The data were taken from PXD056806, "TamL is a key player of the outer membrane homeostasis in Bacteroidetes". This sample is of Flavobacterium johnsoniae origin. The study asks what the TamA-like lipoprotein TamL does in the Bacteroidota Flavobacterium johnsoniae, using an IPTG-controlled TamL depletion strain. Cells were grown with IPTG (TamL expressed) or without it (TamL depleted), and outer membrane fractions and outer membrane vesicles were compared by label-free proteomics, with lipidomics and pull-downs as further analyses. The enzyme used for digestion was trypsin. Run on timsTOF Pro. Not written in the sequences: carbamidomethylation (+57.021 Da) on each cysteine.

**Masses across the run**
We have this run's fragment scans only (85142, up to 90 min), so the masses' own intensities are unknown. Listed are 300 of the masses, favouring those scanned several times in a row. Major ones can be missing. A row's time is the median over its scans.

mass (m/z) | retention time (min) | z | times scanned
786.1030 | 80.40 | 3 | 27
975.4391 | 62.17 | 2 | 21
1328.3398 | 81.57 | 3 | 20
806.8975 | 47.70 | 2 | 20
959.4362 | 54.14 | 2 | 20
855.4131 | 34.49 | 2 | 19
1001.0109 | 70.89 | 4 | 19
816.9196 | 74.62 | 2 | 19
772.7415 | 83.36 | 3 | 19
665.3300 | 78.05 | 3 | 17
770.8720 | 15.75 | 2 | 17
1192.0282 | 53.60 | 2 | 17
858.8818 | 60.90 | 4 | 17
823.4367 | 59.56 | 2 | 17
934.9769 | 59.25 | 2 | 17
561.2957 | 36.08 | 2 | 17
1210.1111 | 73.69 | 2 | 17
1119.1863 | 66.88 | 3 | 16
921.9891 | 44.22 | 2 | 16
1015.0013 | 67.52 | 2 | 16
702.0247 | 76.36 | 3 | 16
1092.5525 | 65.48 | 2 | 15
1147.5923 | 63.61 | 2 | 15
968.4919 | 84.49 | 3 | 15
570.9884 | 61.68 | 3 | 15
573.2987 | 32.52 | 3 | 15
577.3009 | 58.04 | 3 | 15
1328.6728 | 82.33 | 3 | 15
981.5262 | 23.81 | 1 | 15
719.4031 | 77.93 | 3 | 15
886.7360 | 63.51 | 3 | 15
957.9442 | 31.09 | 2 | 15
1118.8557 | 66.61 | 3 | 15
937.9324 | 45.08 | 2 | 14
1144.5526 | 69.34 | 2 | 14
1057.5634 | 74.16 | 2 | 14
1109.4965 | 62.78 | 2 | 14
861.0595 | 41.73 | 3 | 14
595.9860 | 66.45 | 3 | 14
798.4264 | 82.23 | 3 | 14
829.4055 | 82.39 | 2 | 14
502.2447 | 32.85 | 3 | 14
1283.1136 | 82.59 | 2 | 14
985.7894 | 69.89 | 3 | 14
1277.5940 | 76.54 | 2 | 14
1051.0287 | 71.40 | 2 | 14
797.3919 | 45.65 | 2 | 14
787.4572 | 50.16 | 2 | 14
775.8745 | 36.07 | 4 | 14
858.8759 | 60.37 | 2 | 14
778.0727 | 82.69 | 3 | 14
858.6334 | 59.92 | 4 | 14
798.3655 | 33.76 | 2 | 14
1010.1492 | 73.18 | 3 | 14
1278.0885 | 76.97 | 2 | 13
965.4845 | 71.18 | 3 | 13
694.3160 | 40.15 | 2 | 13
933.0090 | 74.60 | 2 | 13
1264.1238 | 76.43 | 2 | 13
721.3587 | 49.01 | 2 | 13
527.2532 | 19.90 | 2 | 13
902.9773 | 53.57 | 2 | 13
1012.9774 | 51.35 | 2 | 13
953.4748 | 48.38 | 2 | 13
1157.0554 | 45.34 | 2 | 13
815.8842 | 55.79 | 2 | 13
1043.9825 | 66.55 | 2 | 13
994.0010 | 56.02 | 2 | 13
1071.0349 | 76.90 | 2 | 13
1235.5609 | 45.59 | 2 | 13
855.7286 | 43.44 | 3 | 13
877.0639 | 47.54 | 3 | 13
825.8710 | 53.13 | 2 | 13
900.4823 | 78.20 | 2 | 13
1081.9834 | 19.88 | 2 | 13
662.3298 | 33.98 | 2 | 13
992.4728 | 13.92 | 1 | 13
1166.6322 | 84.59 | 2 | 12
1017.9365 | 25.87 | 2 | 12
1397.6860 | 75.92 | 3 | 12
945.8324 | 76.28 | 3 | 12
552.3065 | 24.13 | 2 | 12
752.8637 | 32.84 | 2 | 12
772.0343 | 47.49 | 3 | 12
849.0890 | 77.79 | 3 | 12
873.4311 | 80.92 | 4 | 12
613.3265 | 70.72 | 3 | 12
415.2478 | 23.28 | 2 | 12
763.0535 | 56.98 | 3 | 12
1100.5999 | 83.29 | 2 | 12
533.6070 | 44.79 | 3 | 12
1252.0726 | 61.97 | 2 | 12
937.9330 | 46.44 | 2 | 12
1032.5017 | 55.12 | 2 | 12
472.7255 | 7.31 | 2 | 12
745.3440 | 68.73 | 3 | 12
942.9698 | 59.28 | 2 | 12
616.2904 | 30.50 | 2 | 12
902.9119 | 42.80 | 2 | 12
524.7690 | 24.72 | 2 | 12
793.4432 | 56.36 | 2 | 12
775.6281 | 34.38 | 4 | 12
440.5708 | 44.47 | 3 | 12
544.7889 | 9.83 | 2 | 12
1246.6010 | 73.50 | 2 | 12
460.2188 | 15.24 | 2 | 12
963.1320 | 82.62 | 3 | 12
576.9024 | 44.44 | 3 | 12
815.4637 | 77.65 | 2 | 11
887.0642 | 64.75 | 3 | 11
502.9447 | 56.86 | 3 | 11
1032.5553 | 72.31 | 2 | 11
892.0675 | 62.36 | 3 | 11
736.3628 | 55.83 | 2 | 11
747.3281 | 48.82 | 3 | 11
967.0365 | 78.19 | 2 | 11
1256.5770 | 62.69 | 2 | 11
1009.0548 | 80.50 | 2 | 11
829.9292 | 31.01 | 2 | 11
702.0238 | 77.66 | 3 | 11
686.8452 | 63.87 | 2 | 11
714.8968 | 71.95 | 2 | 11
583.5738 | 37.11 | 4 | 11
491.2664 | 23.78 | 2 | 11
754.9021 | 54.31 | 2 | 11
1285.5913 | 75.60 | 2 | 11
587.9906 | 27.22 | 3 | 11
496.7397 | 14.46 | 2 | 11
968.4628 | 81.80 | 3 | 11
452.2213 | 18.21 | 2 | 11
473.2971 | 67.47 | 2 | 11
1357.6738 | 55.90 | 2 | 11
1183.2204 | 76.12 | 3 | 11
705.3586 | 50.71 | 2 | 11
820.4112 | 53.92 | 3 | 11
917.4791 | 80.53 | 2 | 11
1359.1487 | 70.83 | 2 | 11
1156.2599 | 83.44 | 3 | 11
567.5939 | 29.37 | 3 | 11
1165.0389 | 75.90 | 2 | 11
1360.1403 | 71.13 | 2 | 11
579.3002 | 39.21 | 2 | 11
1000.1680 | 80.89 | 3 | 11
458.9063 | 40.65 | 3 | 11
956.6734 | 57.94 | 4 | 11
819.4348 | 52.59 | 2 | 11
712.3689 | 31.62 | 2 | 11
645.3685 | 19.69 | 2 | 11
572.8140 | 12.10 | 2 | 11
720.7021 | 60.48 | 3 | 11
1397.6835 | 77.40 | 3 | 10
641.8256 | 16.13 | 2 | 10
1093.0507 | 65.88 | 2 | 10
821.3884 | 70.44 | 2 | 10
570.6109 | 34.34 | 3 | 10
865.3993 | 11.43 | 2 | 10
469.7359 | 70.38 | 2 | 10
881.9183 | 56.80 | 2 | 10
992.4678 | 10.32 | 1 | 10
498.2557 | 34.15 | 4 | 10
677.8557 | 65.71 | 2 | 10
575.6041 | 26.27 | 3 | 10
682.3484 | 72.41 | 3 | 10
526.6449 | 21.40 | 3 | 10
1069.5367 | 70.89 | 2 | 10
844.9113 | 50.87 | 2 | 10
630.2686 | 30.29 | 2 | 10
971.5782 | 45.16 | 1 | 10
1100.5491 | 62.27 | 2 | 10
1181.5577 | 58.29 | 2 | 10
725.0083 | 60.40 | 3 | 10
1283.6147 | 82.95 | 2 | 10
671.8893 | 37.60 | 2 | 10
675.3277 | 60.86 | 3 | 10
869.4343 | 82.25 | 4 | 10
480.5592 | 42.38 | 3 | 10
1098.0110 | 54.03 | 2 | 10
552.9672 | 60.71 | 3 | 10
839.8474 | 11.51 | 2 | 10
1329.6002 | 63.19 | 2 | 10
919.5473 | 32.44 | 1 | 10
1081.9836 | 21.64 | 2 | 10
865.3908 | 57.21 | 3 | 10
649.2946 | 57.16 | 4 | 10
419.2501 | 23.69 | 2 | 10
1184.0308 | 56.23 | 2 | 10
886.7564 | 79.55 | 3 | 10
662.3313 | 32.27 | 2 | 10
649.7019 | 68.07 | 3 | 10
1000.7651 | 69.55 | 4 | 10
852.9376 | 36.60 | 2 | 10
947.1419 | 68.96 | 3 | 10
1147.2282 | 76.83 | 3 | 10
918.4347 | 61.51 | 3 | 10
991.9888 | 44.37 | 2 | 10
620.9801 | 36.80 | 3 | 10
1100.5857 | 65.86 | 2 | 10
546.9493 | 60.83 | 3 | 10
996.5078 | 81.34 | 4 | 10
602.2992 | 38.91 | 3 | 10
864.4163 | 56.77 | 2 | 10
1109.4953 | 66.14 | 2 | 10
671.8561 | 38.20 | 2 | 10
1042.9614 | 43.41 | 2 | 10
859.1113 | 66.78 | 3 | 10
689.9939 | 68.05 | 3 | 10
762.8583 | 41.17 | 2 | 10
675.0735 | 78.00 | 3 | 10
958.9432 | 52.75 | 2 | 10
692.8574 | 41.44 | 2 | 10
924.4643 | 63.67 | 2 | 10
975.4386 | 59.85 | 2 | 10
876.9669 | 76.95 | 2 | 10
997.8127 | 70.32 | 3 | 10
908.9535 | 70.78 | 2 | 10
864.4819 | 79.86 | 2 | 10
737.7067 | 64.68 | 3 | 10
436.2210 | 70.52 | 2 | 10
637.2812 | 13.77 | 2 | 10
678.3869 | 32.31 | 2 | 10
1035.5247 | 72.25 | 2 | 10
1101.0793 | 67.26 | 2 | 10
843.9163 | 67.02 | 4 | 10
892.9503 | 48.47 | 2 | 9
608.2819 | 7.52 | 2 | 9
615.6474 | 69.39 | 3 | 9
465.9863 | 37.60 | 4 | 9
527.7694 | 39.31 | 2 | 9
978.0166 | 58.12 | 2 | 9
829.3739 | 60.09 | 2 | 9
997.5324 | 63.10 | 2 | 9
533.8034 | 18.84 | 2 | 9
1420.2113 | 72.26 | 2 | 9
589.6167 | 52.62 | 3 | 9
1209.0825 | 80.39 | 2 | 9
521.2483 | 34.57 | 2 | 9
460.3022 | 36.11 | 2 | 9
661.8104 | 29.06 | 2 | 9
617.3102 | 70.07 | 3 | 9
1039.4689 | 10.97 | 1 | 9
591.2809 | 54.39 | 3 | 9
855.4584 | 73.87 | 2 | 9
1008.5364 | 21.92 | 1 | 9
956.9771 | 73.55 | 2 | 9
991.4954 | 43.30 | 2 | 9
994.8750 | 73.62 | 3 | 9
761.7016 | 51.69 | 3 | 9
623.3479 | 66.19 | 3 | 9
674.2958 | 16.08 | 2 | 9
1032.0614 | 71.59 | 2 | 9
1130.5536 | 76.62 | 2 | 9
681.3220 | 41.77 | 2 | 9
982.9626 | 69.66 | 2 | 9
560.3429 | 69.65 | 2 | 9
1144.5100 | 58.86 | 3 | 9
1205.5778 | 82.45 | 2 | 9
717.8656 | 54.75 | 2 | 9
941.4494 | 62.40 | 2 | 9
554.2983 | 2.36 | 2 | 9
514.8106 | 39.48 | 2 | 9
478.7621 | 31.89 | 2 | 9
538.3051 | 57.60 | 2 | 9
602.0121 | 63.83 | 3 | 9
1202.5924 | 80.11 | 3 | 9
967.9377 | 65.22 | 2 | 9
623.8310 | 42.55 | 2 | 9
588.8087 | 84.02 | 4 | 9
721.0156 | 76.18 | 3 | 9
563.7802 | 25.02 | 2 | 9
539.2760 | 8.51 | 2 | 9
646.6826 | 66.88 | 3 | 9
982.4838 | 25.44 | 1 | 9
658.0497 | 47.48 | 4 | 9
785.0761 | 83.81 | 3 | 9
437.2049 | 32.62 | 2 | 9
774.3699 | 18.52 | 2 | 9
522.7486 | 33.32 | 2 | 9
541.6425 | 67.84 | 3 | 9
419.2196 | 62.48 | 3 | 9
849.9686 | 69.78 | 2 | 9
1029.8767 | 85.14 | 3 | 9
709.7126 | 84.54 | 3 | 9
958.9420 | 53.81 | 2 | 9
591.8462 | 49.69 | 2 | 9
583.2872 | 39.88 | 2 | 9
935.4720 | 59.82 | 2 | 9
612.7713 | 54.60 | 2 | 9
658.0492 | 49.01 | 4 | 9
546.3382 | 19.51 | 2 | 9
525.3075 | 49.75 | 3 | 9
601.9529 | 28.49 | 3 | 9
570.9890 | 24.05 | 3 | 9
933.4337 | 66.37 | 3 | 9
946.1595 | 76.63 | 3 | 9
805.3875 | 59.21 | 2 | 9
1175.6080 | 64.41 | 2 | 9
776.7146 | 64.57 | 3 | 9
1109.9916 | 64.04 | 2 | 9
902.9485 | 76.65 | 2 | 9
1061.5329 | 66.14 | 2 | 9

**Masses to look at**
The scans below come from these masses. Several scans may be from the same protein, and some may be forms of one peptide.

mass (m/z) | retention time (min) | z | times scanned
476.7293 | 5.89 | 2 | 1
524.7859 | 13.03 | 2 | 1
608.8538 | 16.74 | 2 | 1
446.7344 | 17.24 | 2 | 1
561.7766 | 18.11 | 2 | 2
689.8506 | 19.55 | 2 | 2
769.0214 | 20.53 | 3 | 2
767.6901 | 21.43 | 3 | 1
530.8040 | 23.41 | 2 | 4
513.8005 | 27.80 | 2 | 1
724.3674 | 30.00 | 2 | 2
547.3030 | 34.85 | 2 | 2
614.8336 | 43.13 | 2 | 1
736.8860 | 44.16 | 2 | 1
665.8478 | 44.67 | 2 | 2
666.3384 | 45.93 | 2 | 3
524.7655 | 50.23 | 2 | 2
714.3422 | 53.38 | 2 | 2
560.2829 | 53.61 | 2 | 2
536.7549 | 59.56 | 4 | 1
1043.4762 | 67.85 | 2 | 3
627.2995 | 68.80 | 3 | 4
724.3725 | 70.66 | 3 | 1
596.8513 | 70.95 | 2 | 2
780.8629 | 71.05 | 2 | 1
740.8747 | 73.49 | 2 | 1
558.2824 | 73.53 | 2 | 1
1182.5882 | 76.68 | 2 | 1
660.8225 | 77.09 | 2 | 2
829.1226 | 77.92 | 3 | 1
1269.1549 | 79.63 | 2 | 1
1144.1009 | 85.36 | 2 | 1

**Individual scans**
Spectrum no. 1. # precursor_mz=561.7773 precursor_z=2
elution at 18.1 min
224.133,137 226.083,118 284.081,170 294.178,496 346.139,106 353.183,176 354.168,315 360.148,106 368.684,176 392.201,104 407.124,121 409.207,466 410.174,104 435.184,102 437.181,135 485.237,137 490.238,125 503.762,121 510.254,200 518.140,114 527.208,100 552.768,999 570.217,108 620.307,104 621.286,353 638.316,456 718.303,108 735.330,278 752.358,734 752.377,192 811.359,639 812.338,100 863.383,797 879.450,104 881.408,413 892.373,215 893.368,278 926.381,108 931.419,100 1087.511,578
Marked peaks:
- y2, 294.18
- y3, 409.21
- y4, 510.25
- y5, 638.32
- y6, 752.36
- y7, 881.41
- b4, 485.24
- y5-H2O, 620.31
- y5-NH3, 621.29
- y6-NH3, 735.33
- y7-H2O, 863.38
- b3-H2O, 353.18
- b3-NH3, 354.17
- b7-H2O, 811.36
- b7-NH3, 812.34
- precursor-H2O++, 552.77
Putative IDs:
#1 QIENQTDFK	confident

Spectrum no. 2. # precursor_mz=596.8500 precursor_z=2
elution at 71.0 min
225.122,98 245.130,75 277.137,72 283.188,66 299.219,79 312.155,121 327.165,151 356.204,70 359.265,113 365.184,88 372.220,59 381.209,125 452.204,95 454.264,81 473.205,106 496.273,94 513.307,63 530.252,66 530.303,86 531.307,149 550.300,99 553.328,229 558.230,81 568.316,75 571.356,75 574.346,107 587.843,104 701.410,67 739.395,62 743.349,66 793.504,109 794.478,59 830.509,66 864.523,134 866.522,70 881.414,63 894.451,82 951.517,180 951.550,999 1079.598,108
Marked peaks:
- y3, 381.21
- y8, 864.52
- y9, 951.55
- y10, 1079.60
- b5, 513.31
- y10-H2O++, 531.31
- b2-NH3, 225.12
- b3-NH3, 312.16
- b5-NH3, 496.27
- b8-H2O, 794.48
- precursor-H2O++, 587.84
Putative IDs:
#1 IQSALISVFSK	confident

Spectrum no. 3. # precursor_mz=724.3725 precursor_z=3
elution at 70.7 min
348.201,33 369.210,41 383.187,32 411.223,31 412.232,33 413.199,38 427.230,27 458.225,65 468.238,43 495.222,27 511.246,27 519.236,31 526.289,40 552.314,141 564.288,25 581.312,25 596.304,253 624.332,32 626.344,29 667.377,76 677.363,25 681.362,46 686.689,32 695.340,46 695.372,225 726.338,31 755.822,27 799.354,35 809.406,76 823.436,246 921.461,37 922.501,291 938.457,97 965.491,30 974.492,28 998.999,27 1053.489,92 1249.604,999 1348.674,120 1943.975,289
Marked peaks:
- y4, 552.31
- y5, 681.36
- y6, 809.41
- y7, 938.46
- y8, 1053.49
- y10, 1249.60
- y11, 1348.67
- y17, 1943.98
- b5, 511.25
- b6, 624.33
- b7, 695.37
- b8, 823.44
- b9, 922.50
- b7-H2O, 677.36
- a7, 667.38
- internal VPVD, 411.22
- internal PGEIAQ, 596.30
Putative IDs:
#1 NLPGEIAQVPVDEQETYLR	confident

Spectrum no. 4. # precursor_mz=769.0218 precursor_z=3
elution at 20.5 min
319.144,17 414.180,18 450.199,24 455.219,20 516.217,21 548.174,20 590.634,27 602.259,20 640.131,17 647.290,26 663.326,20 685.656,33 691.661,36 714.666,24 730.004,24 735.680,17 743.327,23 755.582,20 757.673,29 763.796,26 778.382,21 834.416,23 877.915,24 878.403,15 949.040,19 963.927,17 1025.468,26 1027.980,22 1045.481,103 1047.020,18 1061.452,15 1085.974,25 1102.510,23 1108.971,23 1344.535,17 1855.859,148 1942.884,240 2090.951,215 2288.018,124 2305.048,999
Marked peaks:
- y11++, 663.33
- y15++, 877.92
- y16, 1855.86
- y17, 1942.88
- y18++, 1045.48
- y19++, 1102.51
- b4, 450.20
- precursor, 2305.05
Putative IDs:
#1 TNFSTSDNINYRDGDKQSSR	probable

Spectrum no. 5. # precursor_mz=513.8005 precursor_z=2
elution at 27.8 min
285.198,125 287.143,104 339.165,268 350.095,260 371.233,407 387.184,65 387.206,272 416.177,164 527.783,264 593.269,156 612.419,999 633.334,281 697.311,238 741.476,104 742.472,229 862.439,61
Marked peaks:
- y5, 612.42
- y6, 741.48
- y6++, 371.23
Putative IDs:
#1 DGLEPIVRK	probable

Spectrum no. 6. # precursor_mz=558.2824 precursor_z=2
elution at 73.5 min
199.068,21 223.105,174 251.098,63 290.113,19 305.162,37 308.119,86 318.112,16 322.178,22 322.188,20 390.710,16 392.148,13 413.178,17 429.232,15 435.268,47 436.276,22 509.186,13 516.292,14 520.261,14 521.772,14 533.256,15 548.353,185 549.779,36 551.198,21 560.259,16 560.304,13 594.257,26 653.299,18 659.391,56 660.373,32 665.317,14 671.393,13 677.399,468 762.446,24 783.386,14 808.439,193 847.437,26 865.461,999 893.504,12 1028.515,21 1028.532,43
Marked peaks:
- y2, 322.19
- y3, 435.27
- y4, 548.35
- y5, 677.40
- y6, 808.44
- y7, 865.46
- y8, 1028.52
- b2, 251.10
- b3, 308.12
- y2-NH3, 305.16
- y5-H2O, 659.39
- y5-NH3, 660.37
- y7-H2O, 847.44
- b3-H2O, 290.11
- a2, 223.11
- precursor-NH3++, 549.78
- internal GME, 318.11
Putative IDs:
#1 SYGMELLFR	confident

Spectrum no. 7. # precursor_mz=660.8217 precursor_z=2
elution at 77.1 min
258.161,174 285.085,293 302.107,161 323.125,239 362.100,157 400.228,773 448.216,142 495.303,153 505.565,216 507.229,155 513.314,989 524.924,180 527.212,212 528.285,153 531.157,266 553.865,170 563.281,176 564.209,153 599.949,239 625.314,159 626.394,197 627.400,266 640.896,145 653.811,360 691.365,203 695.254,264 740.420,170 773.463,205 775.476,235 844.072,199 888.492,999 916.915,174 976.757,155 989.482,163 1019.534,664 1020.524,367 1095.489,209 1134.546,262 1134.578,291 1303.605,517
Marked peaks:
- y3, 400.23
- y4, 513.31
- y5, 626.39
- y6, 773.46
- y7, 888.49
- y8, 1019.53
- y9, 1134.55
- b5, 695.25
- y4-H2O, 495.30
- internal DMD, 362.10
- internal MDFI, 507.23
Putative IDs:
#1 WDMDFILPQR	confident

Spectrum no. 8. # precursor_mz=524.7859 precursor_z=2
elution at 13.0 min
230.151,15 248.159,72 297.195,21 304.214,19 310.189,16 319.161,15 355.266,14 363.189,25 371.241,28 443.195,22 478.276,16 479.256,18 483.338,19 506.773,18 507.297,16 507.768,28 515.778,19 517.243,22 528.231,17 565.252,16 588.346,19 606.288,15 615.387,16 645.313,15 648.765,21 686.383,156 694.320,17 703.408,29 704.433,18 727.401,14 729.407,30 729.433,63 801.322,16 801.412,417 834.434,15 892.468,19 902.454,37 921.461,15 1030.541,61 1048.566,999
Marked peaks:
- y2, 248.16
- y3, 363.19
- y5, 565.25
- y8, 892.47
- b3, 371.24
- b6, 686.38
- b7, 801.41
- b8, 902.45
- y2-H2O, 230.15
- precursor-H2O++, 515.78
- precursor, 1048.57
Putative IDs:
#1 RITISDDTK	confident

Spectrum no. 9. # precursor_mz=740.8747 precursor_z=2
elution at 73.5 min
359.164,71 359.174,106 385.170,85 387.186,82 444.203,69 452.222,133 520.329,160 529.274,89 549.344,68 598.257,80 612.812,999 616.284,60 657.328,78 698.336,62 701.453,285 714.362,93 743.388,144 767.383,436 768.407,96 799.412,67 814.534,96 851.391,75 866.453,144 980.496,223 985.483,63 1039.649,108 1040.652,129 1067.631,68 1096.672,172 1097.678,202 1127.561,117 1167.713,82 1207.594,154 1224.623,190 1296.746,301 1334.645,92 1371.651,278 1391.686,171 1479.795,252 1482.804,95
Marked peaks:
- y6, 767.38
- y7, 866.45
- y8, 980.50
- y9, 1127.56
- y10, 1224.62
- y10++, 612.81
- b8, 714.36
- y10-NH3, 1207.59
- b7-NH3, 598.26
- internal NLM, 359.17
- internal PFNVA, 529.27
Putative IDs:
#1 AGGAPFNVAYNLMR	probable

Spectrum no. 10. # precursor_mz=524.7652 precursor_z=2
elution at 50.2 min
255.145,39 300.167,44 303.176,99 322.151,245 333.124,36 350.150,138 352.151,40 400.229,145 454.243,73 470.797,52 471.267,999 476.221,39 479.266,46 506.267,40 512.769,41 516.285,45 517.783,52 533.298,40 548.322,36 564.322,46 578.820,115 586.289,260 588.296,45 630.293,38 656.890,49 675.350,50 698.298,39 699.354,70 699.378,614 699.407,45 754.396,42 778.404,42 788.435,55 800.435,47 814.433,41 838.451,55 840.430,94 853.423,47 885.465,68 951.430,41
Marked peaks:
- y2, 303.18
- y4, 471.27
- y5, 586.29
- y6, 699.38
- y7, 885.47
- b2, 350.15
- y4-NH3, 454.24
- a2, 322.15
Putative IDs:
#1 YWLDPAQR	confident

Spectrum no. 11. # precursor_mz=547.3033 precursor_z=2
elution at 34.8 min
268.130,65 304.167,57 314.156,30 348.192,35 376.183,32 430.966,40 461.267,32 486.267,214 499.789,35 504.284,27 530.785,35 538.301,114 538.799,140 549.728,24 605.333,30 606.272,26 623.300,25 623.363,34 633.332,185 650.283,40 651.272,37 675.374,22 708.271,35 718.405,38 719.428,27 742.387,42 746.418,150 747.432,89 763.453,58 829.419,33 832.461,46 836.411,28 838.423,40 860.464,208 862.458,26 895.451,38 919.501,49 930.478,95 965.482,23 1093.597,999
Marked peaks:
- y3, 348.19
- y4, 461.27
- b4, 486.27
- b5, 633.33
- b6, 746.42
- b7, 860.46
- b8-NH3, 930.48
- a7, 832.46
- precursor-H2O++, 538.30
- precursor-NH3++, 538.80
- precursor, 1093.60
- internal DFL, 376.18
Putative IDs:
#1 LRTDFLNSK	probable

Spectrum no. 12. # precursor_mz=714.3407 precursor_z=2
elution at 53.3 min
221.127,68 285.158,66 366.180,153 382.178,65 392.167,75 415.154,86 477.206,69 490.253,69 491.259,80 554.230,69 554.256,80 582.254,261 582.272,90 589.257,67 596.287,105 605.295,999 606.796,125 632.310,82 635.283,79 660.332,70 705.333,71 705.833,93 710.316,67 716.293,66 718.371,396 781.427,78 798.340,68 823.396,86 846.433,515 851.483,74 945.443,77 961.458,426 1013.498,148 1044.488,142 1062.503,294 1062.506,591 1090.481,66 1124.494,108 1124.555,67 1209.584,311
Marked peaks:
- y4, 490.25
- y5, 605.30
- y6, 718.37
- y7, 846.43
- y8, 961.46
- y9, 1062.51
- y10, 1209.58
- b3, 366.18
- b5, 582.25
- b6, 710.32
- b7, 823.40
- y9-H2O, 1044.49
- y10-H2O++, 596.29
- precursor-H2O++, 705.33
- precursor-NH3++, 705.83
Putative IDs:
#1 FAFTDQIDTNQK	confident

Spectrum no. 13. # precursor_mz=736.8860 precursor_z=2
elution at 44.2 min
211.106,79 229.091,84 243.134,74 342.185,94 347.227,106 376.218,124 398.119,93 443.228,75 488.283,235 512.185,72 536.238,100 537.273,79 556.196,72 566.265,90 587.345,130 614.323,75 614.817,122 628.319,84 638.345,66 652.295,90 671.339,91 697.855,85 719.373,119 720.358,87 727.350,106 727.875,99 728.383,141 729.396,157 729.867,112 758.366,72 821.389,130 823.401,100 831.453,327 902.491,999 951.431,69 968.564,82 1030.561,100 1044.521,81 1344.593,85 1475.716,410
Marked peaks:
- y4, 488.28
- y5, 587.35
- y8, 902.49
- y9, 1030.56
- b4, 443.23
- y11-H2O++, 614.32
- y11-NH3++, 614.82
- y12-H2O++, 671.34
- b2-NH3, 211.11
- precursor-H2O++, 727.88
- precursor-NH3++, 728.38
Putative IDs:
#1 LNNTQDSLVVVDR	probable

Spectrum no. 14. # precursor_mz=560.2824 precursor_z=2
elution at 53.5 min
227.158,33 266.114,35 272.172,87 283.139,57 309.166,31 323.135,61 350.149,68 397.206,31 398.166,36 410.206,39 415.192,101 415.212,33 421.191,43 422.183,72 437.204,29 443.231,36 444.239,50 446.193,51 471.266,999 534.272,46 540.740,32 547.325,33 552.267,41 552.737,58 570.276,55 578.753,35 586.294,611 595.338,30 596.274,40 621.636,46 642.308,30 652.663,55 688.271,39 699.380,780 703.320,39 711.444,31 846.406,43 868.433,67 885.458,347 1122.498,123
Against scan 10, the neutral mass is about 71.03 Da heavier. The peaks in common include scan 10's y4, y5, y6 and y7. Moved by the same mass: that scan's b2 to 421.19 (b3 here).
Marked peaks:
- y4, 471.27
- y5, 586.29
- y6, 699.38
- y7, 885.46
- y7++, 443.23
- b3, 421.19
- b4, 534.27
- y7-NH3, 868.43
- internal YW, 350.15
- internal LDPA, 397.21
Putative IDs:
#1 AYWLDPAQR	confident

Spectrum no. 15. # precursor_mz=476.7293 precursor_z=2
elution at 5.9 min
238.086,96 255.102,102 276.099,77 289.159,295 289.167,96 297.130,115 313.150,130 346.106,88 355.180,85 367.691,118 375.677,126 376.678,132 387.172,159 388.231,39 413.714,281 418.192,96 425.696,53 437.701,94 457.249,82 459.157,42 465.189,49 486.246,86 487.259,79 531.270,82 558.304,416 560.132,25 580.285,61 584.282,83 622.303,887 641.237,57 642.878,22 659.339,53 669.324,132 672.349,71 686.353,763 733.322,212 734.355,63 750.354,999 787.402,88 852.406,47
Marked peaks:
- y2, 289.16
- y3, 388.23
- y5, 622.30
- y6, 750.35
- y6++, 375.68
- y4-H2O, 457.25
- y6-CH4SO, 686.35
- y6-NH3, 733.32
- y7-CH4SO, 787.40
- b3-H2O, 313.15
- internal QM(+15.99), 276.10
Putative IDs:
#1 TTQM(+15.99)SVNR	confident

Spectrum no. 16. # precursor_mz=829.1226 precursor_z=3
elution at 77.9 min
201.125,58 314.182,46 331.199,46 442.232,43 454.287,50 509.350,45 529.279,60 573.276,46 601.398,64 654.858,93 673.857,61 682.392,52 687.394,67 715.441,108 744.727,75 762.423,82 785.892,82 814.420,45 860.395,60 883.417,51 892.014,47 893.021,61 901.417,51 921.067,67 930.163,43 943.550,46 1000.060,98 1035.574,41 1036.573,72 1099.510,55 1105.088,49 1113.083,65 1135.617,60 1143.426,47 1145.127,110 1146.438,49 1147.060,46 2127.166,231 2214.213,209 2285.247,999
Marked peaks:
- y5, 601.40
- y7, 715.44
- y9, 943.55
- y16++, 892.01
- y18++, 1000.06
- y19++, 1035.57
- y20, 2127.17
- y21, 2214.21
- y22, 2285.25
- b2, 201.13
Putative IDs:
#1 TVASGASEQDIIEKIDIGGISLIR	probable

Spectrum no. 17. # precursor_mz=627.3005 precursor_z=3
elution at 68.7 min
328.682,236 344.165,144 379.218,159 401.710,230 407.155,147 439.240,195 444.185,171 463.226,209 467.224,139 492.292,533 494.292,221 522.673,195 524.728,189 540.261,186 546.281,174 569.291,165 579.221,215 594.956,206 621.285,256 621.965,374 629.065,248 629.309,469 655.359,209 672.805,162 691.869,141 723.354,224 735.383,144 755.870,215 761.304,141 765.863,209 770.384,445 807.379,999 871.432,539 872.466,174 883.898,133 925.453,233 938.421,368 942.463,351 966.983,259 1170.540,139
Marked peaks:
- y4, 492.29
- y5, 655.36
- y6, 770.38
- y7, 871.43
- y8, 942.46
- b6, 807.38
- b7, 938.42
- y8-NH3++, 463.23
- b4-H2O, 546.28
Putative IDs:
#1 RYFPQDMATDYIGFR	probable

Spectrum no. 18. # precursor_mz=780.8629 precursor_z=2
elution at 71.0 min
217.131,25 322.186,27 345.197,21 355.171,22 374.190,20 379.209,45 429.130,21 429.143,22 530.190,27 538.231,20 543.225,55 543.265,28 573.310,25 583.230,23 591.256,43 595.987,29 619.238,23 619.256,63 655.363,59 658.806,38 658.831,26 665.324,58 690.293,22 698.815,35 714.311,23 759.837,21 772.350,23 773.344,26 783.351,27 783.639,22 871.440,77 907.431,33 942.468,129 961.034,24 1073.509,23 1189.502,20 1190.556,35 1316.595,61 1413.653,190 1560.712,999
Compared with scan 17, this peptide measures about 319.17 Da lighter. Recurring here: that scan's y5, y7 and y8. Shifted by that mass: scan 17's b7 to 619.26 (b5 here).
Marked peaks:
- y2, 322.19
- y3, 379.21
- y5, 655.36
- y7, 871.44
- y8, 942.47
- y9, 1073.51
- y11, 1316.60
- y11++, 658.81
- y12, 1413.65
- b5, 619.26
- b6, 690.29
- y12-NH3++, 698.82
- a2, 217.13
- a3, 345.20
- precursor-NH3++, 772.35
- precursor, 1560.71
- internal PQDMA, 543.23
Putative IDs:
#1 FPQDMATDYIGFR	confident

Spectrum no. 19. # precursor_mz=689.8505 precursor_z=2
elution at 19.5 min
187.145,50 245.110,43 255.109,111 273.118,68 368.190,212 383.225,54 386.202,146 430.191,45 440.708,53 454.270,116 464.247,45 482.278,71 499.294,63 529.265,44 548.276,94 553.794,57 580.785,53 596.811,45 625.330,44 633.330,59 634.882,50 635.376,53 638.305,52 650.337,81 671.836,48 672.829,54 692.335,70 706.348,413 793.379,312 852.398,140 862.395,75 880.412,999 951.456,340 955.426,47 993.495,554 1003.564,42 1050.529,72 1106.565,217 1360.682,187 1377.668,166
Marked peaks:
- y5, 548.28
- y7, 706.35
- y8, 793.38
- y9, 880.41
- y9++, 440.71
- y10, 993.50
- y11, 1106.57
- y11++, 553.79
- b3, 273.12
- b4, 386.20
- b5, 499.29
- y9-H2O, 862.40
- b3-H2O, 255.11
- b4-H2O, 368.19
Putative IDs:
#1 NGTLISSGTGQTSR	probable
Probably mixed in: DSQVVSSDVTSEK (2+), giving b4 430.19, b5 529.27, y8 852.40, y9 951.46, y10 1050.53

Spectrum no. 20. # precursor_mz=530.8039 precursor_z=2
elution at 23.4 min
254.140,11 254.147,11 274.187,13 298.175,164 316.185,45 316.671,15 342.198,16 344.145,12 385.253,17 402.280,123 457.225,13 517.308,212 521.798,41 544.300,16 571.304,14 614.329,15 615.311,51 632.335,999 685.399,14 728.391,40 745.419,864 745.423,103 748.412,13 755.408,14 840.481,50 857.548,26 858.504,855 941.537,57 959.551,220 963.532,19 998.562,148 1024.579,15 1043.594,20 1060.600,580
Marked peaks:
- y2, 274.19
- y3, 402.28
- y4, 517.31
- y5, 632.34
- y5++, 316.67
- y6, 745.42
- y7, 858.50
- y8, 959.55
- b3, 316.19
- b5, 544.30
- y3-NH3, 385.25
- y5-H2O, 614.33
- y5-NH3, 615.31
- y6-NH3, 728.39
- y8-H2O, 941.54
- b3-H2O, 298.18
- precursor-H2O++, 521.80
- precursor, 1060.60
- internal IDD, 344.15
- internal LIDD, 457.23
Putative IDs:
#1 TTLIDDKVR	confident

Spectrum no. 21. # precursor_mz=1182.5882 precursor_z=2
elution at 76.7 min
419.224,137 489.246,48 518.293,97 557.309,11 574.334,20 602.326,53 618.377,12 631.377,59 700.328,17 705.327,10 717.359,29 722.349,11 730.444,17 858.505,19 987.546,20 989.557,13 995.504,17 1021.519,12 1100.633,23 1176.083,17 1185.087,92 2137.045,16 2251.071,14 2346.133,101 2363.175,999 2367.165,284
Marked peaks:
- y4, 419.22
- y5, 518.29
- y6, 631.38
- y7, 730.44
- y8, 858.51
- y9, 987.55
- y10, 1100.63
- b4, 489.25
- b5, 602.33
- b6, 717.36
- b6-NH3, 700.33
- a5, 574.33
- precursor, 2363.18
Putative IDs:
#1 INFNIDSDSQELEQVIVTGNK with an M+1 precursor	possible
#2 INFNIDSDSQ(+0.98)ELEQVIVTGNK	unlikely
The extra dalton could be deamidation or an isotope peak.

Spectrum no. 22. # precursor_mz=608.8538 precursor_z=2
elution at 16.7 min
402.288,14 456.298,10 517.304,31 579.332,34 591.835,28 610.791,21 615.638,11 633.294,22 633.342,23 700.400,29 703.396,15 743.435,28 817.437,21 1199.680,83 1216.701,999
Against scan 20, this peptide measures about 156.10 Da heavier. Recurring here: that scan's y3 and y4. Shifted by that mass: scan 20's b5 to 700.40 (b6 here).
Marked peaks:
- y3, 402.29
- y4, 517.30
- b6, 700.40
- precursor, 1216.70
Putative IDs:
#1 RTTLIDDKVR	possible

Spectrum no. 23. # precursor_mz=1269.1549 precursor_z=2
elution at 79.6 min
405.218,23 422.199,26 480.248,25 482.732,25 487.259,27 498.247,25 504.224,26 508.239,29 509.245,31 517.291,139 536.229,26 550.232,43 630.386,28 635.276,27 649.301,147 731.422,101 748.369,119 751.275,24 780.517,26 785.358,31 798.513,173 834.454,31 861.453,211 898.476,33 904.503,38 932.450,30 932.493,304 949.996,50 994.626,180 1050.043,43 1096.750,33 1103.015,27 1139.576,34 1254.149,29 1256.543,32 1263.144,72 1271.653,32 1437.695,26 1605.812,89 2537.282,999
Marked peaks:
- y4, 517.29
- y5, 630.39
- y6, 731.42
- y12, 1437.70
- y14, 1605.81
- b4, 550.23
- b5, 649.30
- b6, 748.37
- b7, 861.45
- b8, 932.49
- y19-H2O++, 1050.04
- precursor, 2537.28
Putative IDs:
#1 LFCEVVIAPAYDDEAITILQEK	probable

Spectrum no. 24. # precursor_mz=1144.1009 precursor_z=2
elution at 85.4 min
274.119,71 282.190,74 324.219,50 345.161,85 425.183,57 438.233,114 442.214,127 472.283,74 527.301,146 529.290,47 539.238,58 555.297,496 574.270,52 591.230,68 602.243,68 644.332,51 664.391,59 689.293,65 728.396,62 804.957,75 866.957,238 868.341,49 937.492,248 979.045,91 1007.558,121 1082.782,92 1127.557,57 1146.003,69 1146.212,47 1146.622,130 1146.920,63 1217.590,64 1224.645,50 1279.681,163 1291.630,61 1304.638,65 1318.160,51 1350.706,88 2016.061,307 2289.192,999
Marked peaks:
- y4, 438.23
- y13, 1279.68
- y14, 1350.71
- y17++, 866.96
- y20++, 1007.56
- b2, 274.12
- b3, 345.16
- b4, 442.21
- b5, 555.30
- b8, 937.49
- a5, 527.30
Putative IDs:
#1 ICAPIPWVAPFIEGGIGASFGK	probable

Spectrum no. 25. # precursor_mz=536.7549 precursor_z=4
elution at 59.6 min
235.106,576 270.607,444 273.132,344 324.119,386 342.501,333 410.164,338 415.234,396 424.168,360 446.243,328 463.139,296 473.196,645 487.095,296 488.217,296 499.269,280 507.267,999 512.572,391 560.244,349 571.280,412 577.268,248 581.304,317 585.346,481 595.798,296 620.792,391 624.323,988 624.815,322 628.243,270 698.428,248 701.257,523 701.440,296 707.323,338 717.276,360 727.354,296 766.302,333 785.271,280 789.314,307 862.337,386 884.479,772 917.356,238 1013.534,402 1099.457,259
Marked peaks:
- y4, 585.35
- y5, 698.43
- y7, 884.48
- y8, 1013.53
- y8++, 507.27
- y10++, 624.32
- b4-NH3, 488.22
- b6-NH3, 717.28
Putative IDs:
#1 NFKDNDYSFEGELFYKK	probable

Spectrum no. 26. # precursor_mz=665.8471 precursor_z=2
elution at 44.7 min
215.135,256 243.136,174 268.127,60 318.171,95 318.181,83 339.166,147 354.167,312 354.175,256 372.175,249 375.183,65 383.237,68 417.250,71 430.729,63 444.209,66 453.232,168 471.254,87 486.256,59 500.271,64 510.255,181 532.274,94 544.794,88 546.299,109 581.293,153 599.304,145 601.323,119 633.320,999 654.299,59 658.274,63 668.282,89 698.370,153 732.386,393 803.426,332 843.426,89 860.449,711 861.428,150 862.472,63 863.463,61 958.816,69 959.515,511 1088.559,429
Marked peaks:
- y3, 318.18
- y4, 417.25
- y5, 532.27
- y6, 633.32
- y7, 732.39
- y8, 803.43
- y9, 860.45
- y9++, 430.73
- y10, 959.52
- y11, 1088.56
- y12++, 601.32
- b2, 243.14
- b3, 372.18
- b4, 471.25
- b6, 599.30
- b7, 698.37
- y9-NH3, 843.43
- b3-H2O, 354.17
- b4-H2O, 453.23
- b5-H2O, 510.26
- b6-H2O, 581.29
- a2, 215.14
Putative IDs:
#1 ELEVGAVTDVNGK	confident

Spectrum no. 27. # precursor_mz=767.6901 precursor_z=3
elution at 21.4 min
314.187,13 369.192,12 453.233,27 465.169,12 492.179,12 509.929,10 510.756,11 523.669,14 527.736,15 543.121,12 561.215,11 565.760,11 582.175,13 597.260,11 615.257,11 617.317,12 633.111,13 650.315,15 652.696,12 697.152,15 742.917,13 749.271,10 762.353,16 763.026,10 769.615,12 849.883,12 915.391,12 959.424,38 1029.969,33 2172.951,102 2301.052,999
Marked peaks:
- y15++, 849.88
- y16++, 915.39
- y19++, 1029.97
- y20, 2172.95
- b3, 314.19
- y10-H2O++, 565.76
- precursor, 2301.05
Putative IDs:
#1 KNAASMSFTTNEDTGANETRR	probable

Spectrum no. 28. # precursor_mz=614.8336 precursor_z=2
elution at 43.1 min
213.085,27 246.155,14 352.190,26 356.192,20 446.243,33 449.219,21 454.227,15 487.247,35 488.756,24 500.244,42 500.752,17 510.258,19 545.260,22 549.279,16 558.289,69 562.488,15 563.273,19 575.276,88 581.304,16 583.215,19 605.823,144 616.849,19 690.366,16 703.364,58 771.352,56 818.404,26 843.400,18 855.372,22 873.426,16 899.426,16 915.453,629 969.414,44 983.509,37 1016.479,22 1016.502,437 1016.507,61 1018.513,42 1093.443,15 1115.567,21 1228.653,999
Marked peaks:
- y2, 246.16
- y4, 446.24
- y5, 575.28
- y6, 703.36
- y6++, 352.19
- y7, 818.40
- y8, 915.45
- y9, 1016.50
- y10, 1115.57
- y10++, 558.29
- b9, 983.51
- y8-H2O++, 449.22
- y9-NH3++, 500.24
- y10-H2O++, 549.28
- precursor-H2O++, 605.82
- precursor, 1228.65
- internal PD, 213.09
Putative IDs:
#1 LVTPDKEAEAR	confident

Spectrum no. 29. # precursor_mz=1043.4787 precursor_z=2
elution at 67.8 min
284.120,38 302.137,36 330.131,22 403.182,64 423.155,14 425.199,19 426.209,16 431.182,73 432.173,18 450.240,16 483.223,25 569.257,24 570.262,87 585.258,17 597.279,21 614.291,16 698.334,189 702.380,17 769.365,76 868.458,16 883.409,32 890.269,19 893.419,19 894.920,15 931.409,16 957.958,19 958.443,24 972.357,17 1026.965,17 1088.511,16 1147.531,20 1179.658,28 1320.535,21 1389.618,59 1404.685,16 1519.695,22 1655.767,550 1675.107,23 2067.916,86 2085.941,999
Marked peaks:
- y3, 425.20
- y5, 569.26
- y15, 1655.77
- b3, 302.14
- b4, 431.18
- b6, 585.26
- b7, 698.33
- b8, 769.37
- b9, 883.41
- b3-H2O, 284.12
- a4, 403.18
- precursor, 2085.94
- internal AEE, 330.13
Putative IDs:
#1 TAEEPGIANGDWYLSGYDK	probable

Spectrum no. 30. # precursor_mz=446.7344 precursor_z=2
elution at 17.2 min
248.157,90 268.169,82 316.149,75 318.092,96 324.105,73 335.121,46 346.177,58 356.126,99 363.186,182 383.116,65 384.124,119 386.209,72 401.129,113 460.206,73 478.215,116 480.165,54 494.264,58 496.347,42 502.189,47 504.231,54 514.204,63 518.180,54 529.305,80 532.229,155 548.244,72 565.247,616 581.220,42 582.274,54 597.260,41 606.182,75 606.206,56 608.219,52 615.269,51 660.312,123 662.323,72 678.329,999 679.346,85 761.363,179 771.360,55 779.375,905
Compared with scan 8, this peptide measures about 156.10 Da lighter. Recurring here: scan 8's y2, y3 and y5.
Marked peaks:
- y2, 248.16
- y3, 363.19
- y4, 478.22
- y5, 565.25
- y6, 678.33
- y7, 779.38
- y4-H2O, 460.21
- y6-H2O, 660.31
- y7-H2O, 761.36
- internal ISD, 316.15
- internal SDD, 318.09
Putative IDs:
#1 ITISDDTK	confident

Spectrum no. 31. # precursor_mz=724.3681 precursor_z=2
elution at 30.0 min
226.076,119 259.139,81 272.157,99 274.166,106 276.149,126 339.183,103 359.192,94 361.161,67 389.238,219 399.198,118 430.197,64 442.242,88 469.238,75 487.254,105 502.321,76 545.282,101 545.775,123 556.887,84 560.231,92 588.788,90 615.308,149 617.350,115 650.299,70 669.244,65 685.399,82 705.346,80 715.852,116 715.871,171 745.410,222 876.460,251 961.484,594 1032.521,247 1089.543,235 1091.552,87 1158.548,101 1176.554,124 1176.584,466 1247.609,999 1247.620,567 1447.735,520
Against scan 16, this peptide measures about 1037.62 Da lighter. Moved by the same mass: that scan's y20 to 1089.54 (y10 here), y21 to 1176.58 (y11 here), y22 to 1247.61 (y12 here).
Marked peaks:
- y3, 389.24
- y4, 502.32
- y5, 617.35
- y6, 745.41
- y8, 961.48
- y9, 1032.52
- y10, 1089.54
- y10++, 545.28
- y11, 1176.58
- y11++, 588.79
- y12, 1247.61
- b3, 272.16
- b4, 359.19
- b6, 487.25
- y11-H2O, 1158.55
- y12-H2O++, 615.31
- b6-H2O, 469.24
- precursor-NH3++, 715.85
- precursor, 1447.74
Putative IDs:
#1 TVASGASEQDIIEK	confident

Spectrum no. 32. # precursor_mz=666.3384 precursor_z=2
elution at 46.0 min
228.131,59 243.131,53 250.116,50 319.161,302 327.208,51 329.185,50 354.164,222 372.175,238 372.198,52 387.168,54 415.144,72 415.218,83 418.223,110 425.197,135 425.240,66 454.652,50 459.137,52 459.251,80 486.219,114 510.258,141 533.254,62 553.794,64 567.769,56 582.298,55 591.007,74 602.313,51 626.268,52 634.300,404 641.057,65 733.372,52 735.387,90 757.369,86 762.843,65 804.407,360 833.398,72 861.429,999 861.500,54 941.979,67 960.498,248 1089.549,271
Compared with scan 26, this peptide measures about 0.98 Da heavier. The peaks in common include that scan's b2 and b3. Shifted by that mass: scan 26's y3 to 319.16, y4 to 418.22, y5 to 533.25, y6 to 634.30, y7 to 733.37.
Marked peaks:
- y3, 319.16
- y4, 418.22
- y5, 533.25
- y6, 634.30
- y7, 733.37
- y8, 804.41
- y9, 861.43
- y10, 960.50
- y11, 1089.55
- b2, 243.13
- b3, 372.18
- b3-H2O, 354.16
- b5-H2O, 510.26
- internal VTDV, 415.22
Putative IDs:
#1 ELEVGAVTDVN(+0.98)GK	probable

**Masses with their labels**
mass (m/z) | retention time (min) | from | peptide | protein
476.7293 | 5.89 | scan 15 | TTQM(+15.99)SVNR | TonB-dependent receptor, plug (A5FNN2)
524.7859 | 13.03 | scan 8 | RITISDDTK | TonB-dependent receptor, plug (A5FNN2)
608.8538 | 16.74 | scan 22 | RTTLIDDKVR (uncertain) | gldJ, if the peptide is right
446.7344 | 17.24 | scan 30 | ITISDDTK | TonB-dependent receptor, plug (A5FNN2)
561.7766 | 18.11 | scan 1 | QIENQTDFK | TonB-dependent receptor, plug (A5FNN2)
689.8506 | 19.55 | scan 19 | NGTLISSGTGQTSR | purH
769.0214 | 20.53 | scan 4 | TNFSTSDNINYRDGDKQSSR | gldJ
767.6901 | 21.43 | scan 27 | KNAASMSFTTNEDTGANETRR | TonB-dependent receptor, plug (A5FNN2)
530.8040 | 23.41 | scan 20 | TTLIDDKVR | gldJ
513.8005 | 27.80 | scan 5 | DGLEPIVRK | purH
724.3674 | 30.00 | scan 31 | TVASGASEQDIIEK | purH
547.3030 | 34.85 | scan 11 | LRTDFLNSK | LemA protein (A0A1M5H6I2)
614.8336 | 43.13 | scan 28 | LVTPDKEAEAR | rplA
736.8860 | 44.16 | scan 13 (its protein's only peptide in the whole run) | LNNTQDSLVVVDR | SMI1/KNR4 family protein (A5FJR1) (rests on one peptide)
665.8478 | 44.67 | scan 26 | ELEVGAVTDVNGK | TonB-dependent receptor, plug (A5FNN2)
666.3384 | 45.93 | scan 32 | ELEVGAVTDVN(+0.98)GK | TonB-dependent receptor, plug (A5FNN2)
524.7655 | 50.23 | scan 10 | YWLDPAQR | gldJ
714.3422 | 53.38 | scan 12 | FAFTDQIDTNQK | TonB-dependent receptor, plug (A5FNN2)
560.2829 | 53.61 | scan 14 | AYWLDPAQR | gldJ
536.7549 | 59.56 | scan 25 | NFKDNDYSFEGELFYKK | TonB-dependent receptor, plug (A5FNN2)
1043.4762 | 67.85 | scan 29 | TAEEPGIANGDWYLSGYDK | TonB-dependent receptor, plug (A5FNN2)
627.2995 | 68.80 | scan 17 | RYFPQDMATDYIGFR | gldJ
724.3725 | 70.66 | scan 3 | NLPGEIAQVPVDEQETYLR | gldJ
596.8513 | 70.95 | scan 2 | IQSALISVFSK | purH
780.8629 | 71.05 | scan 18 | FPQDMATDYIGFR | gldJ
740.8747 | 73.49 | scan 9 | AGGAPFNVAYNLMR | PfkB domain protein (A5FCM4)
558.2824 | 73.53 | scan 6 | SYGMELLFR | TonB-dependent receptor, plug (A5FNN2)
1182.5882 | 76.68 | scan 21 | INFNIDSDSQELEQVIVTGNK with an M+1 precursor (uncertain) | TonB-dependent receptor, plug (A5FNN2)
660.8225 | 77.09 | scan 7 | WDMDFILPQR | DUF6268 domain-containing protein (A0A1M5FR34)
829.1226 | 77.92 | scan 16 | TVASGASEQDIIEKIDIGGISLIR | purH
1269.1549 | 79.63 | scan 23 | LFCEVVIAPAYDDEAITILQEK | purH
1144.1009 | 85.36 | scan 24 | ICAPIPWVAPFIEGGIGASFGK | Outer membrane protein beta-barrel domain-containing protein (A5FJ38)

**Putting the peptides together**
- Scans 1, 6, 8, 12, 15, 21, 25, 26, 27, 29, 30 and 32: 11 peptides of TonB-dependent receptor, plug (Fjoh_0150, A5FNN2). These scans cover residues 37-57, 131-143, 168-197, 203-210, 647-663, 693-701, 726-744 and 836-856 of its 872 residues.
- Scans 2, 5, 16, 19, 23 and 31: 6 peptides of Bifunctional purine biosynthesis protein PurH (purH, A0A1M5GMY3). These scans cover residues 16-35, 122-145, 328-349 and 425-438 of its 517 residues.
- Scans 3, 4, 10, 14, 17, 18 and 20: 7 peptides of GldJ (gldJ, Q8KRM8). These scans cover residues 419-457, 501-509 and 520-543 of its 561 residues. Scan 22 may belong here too.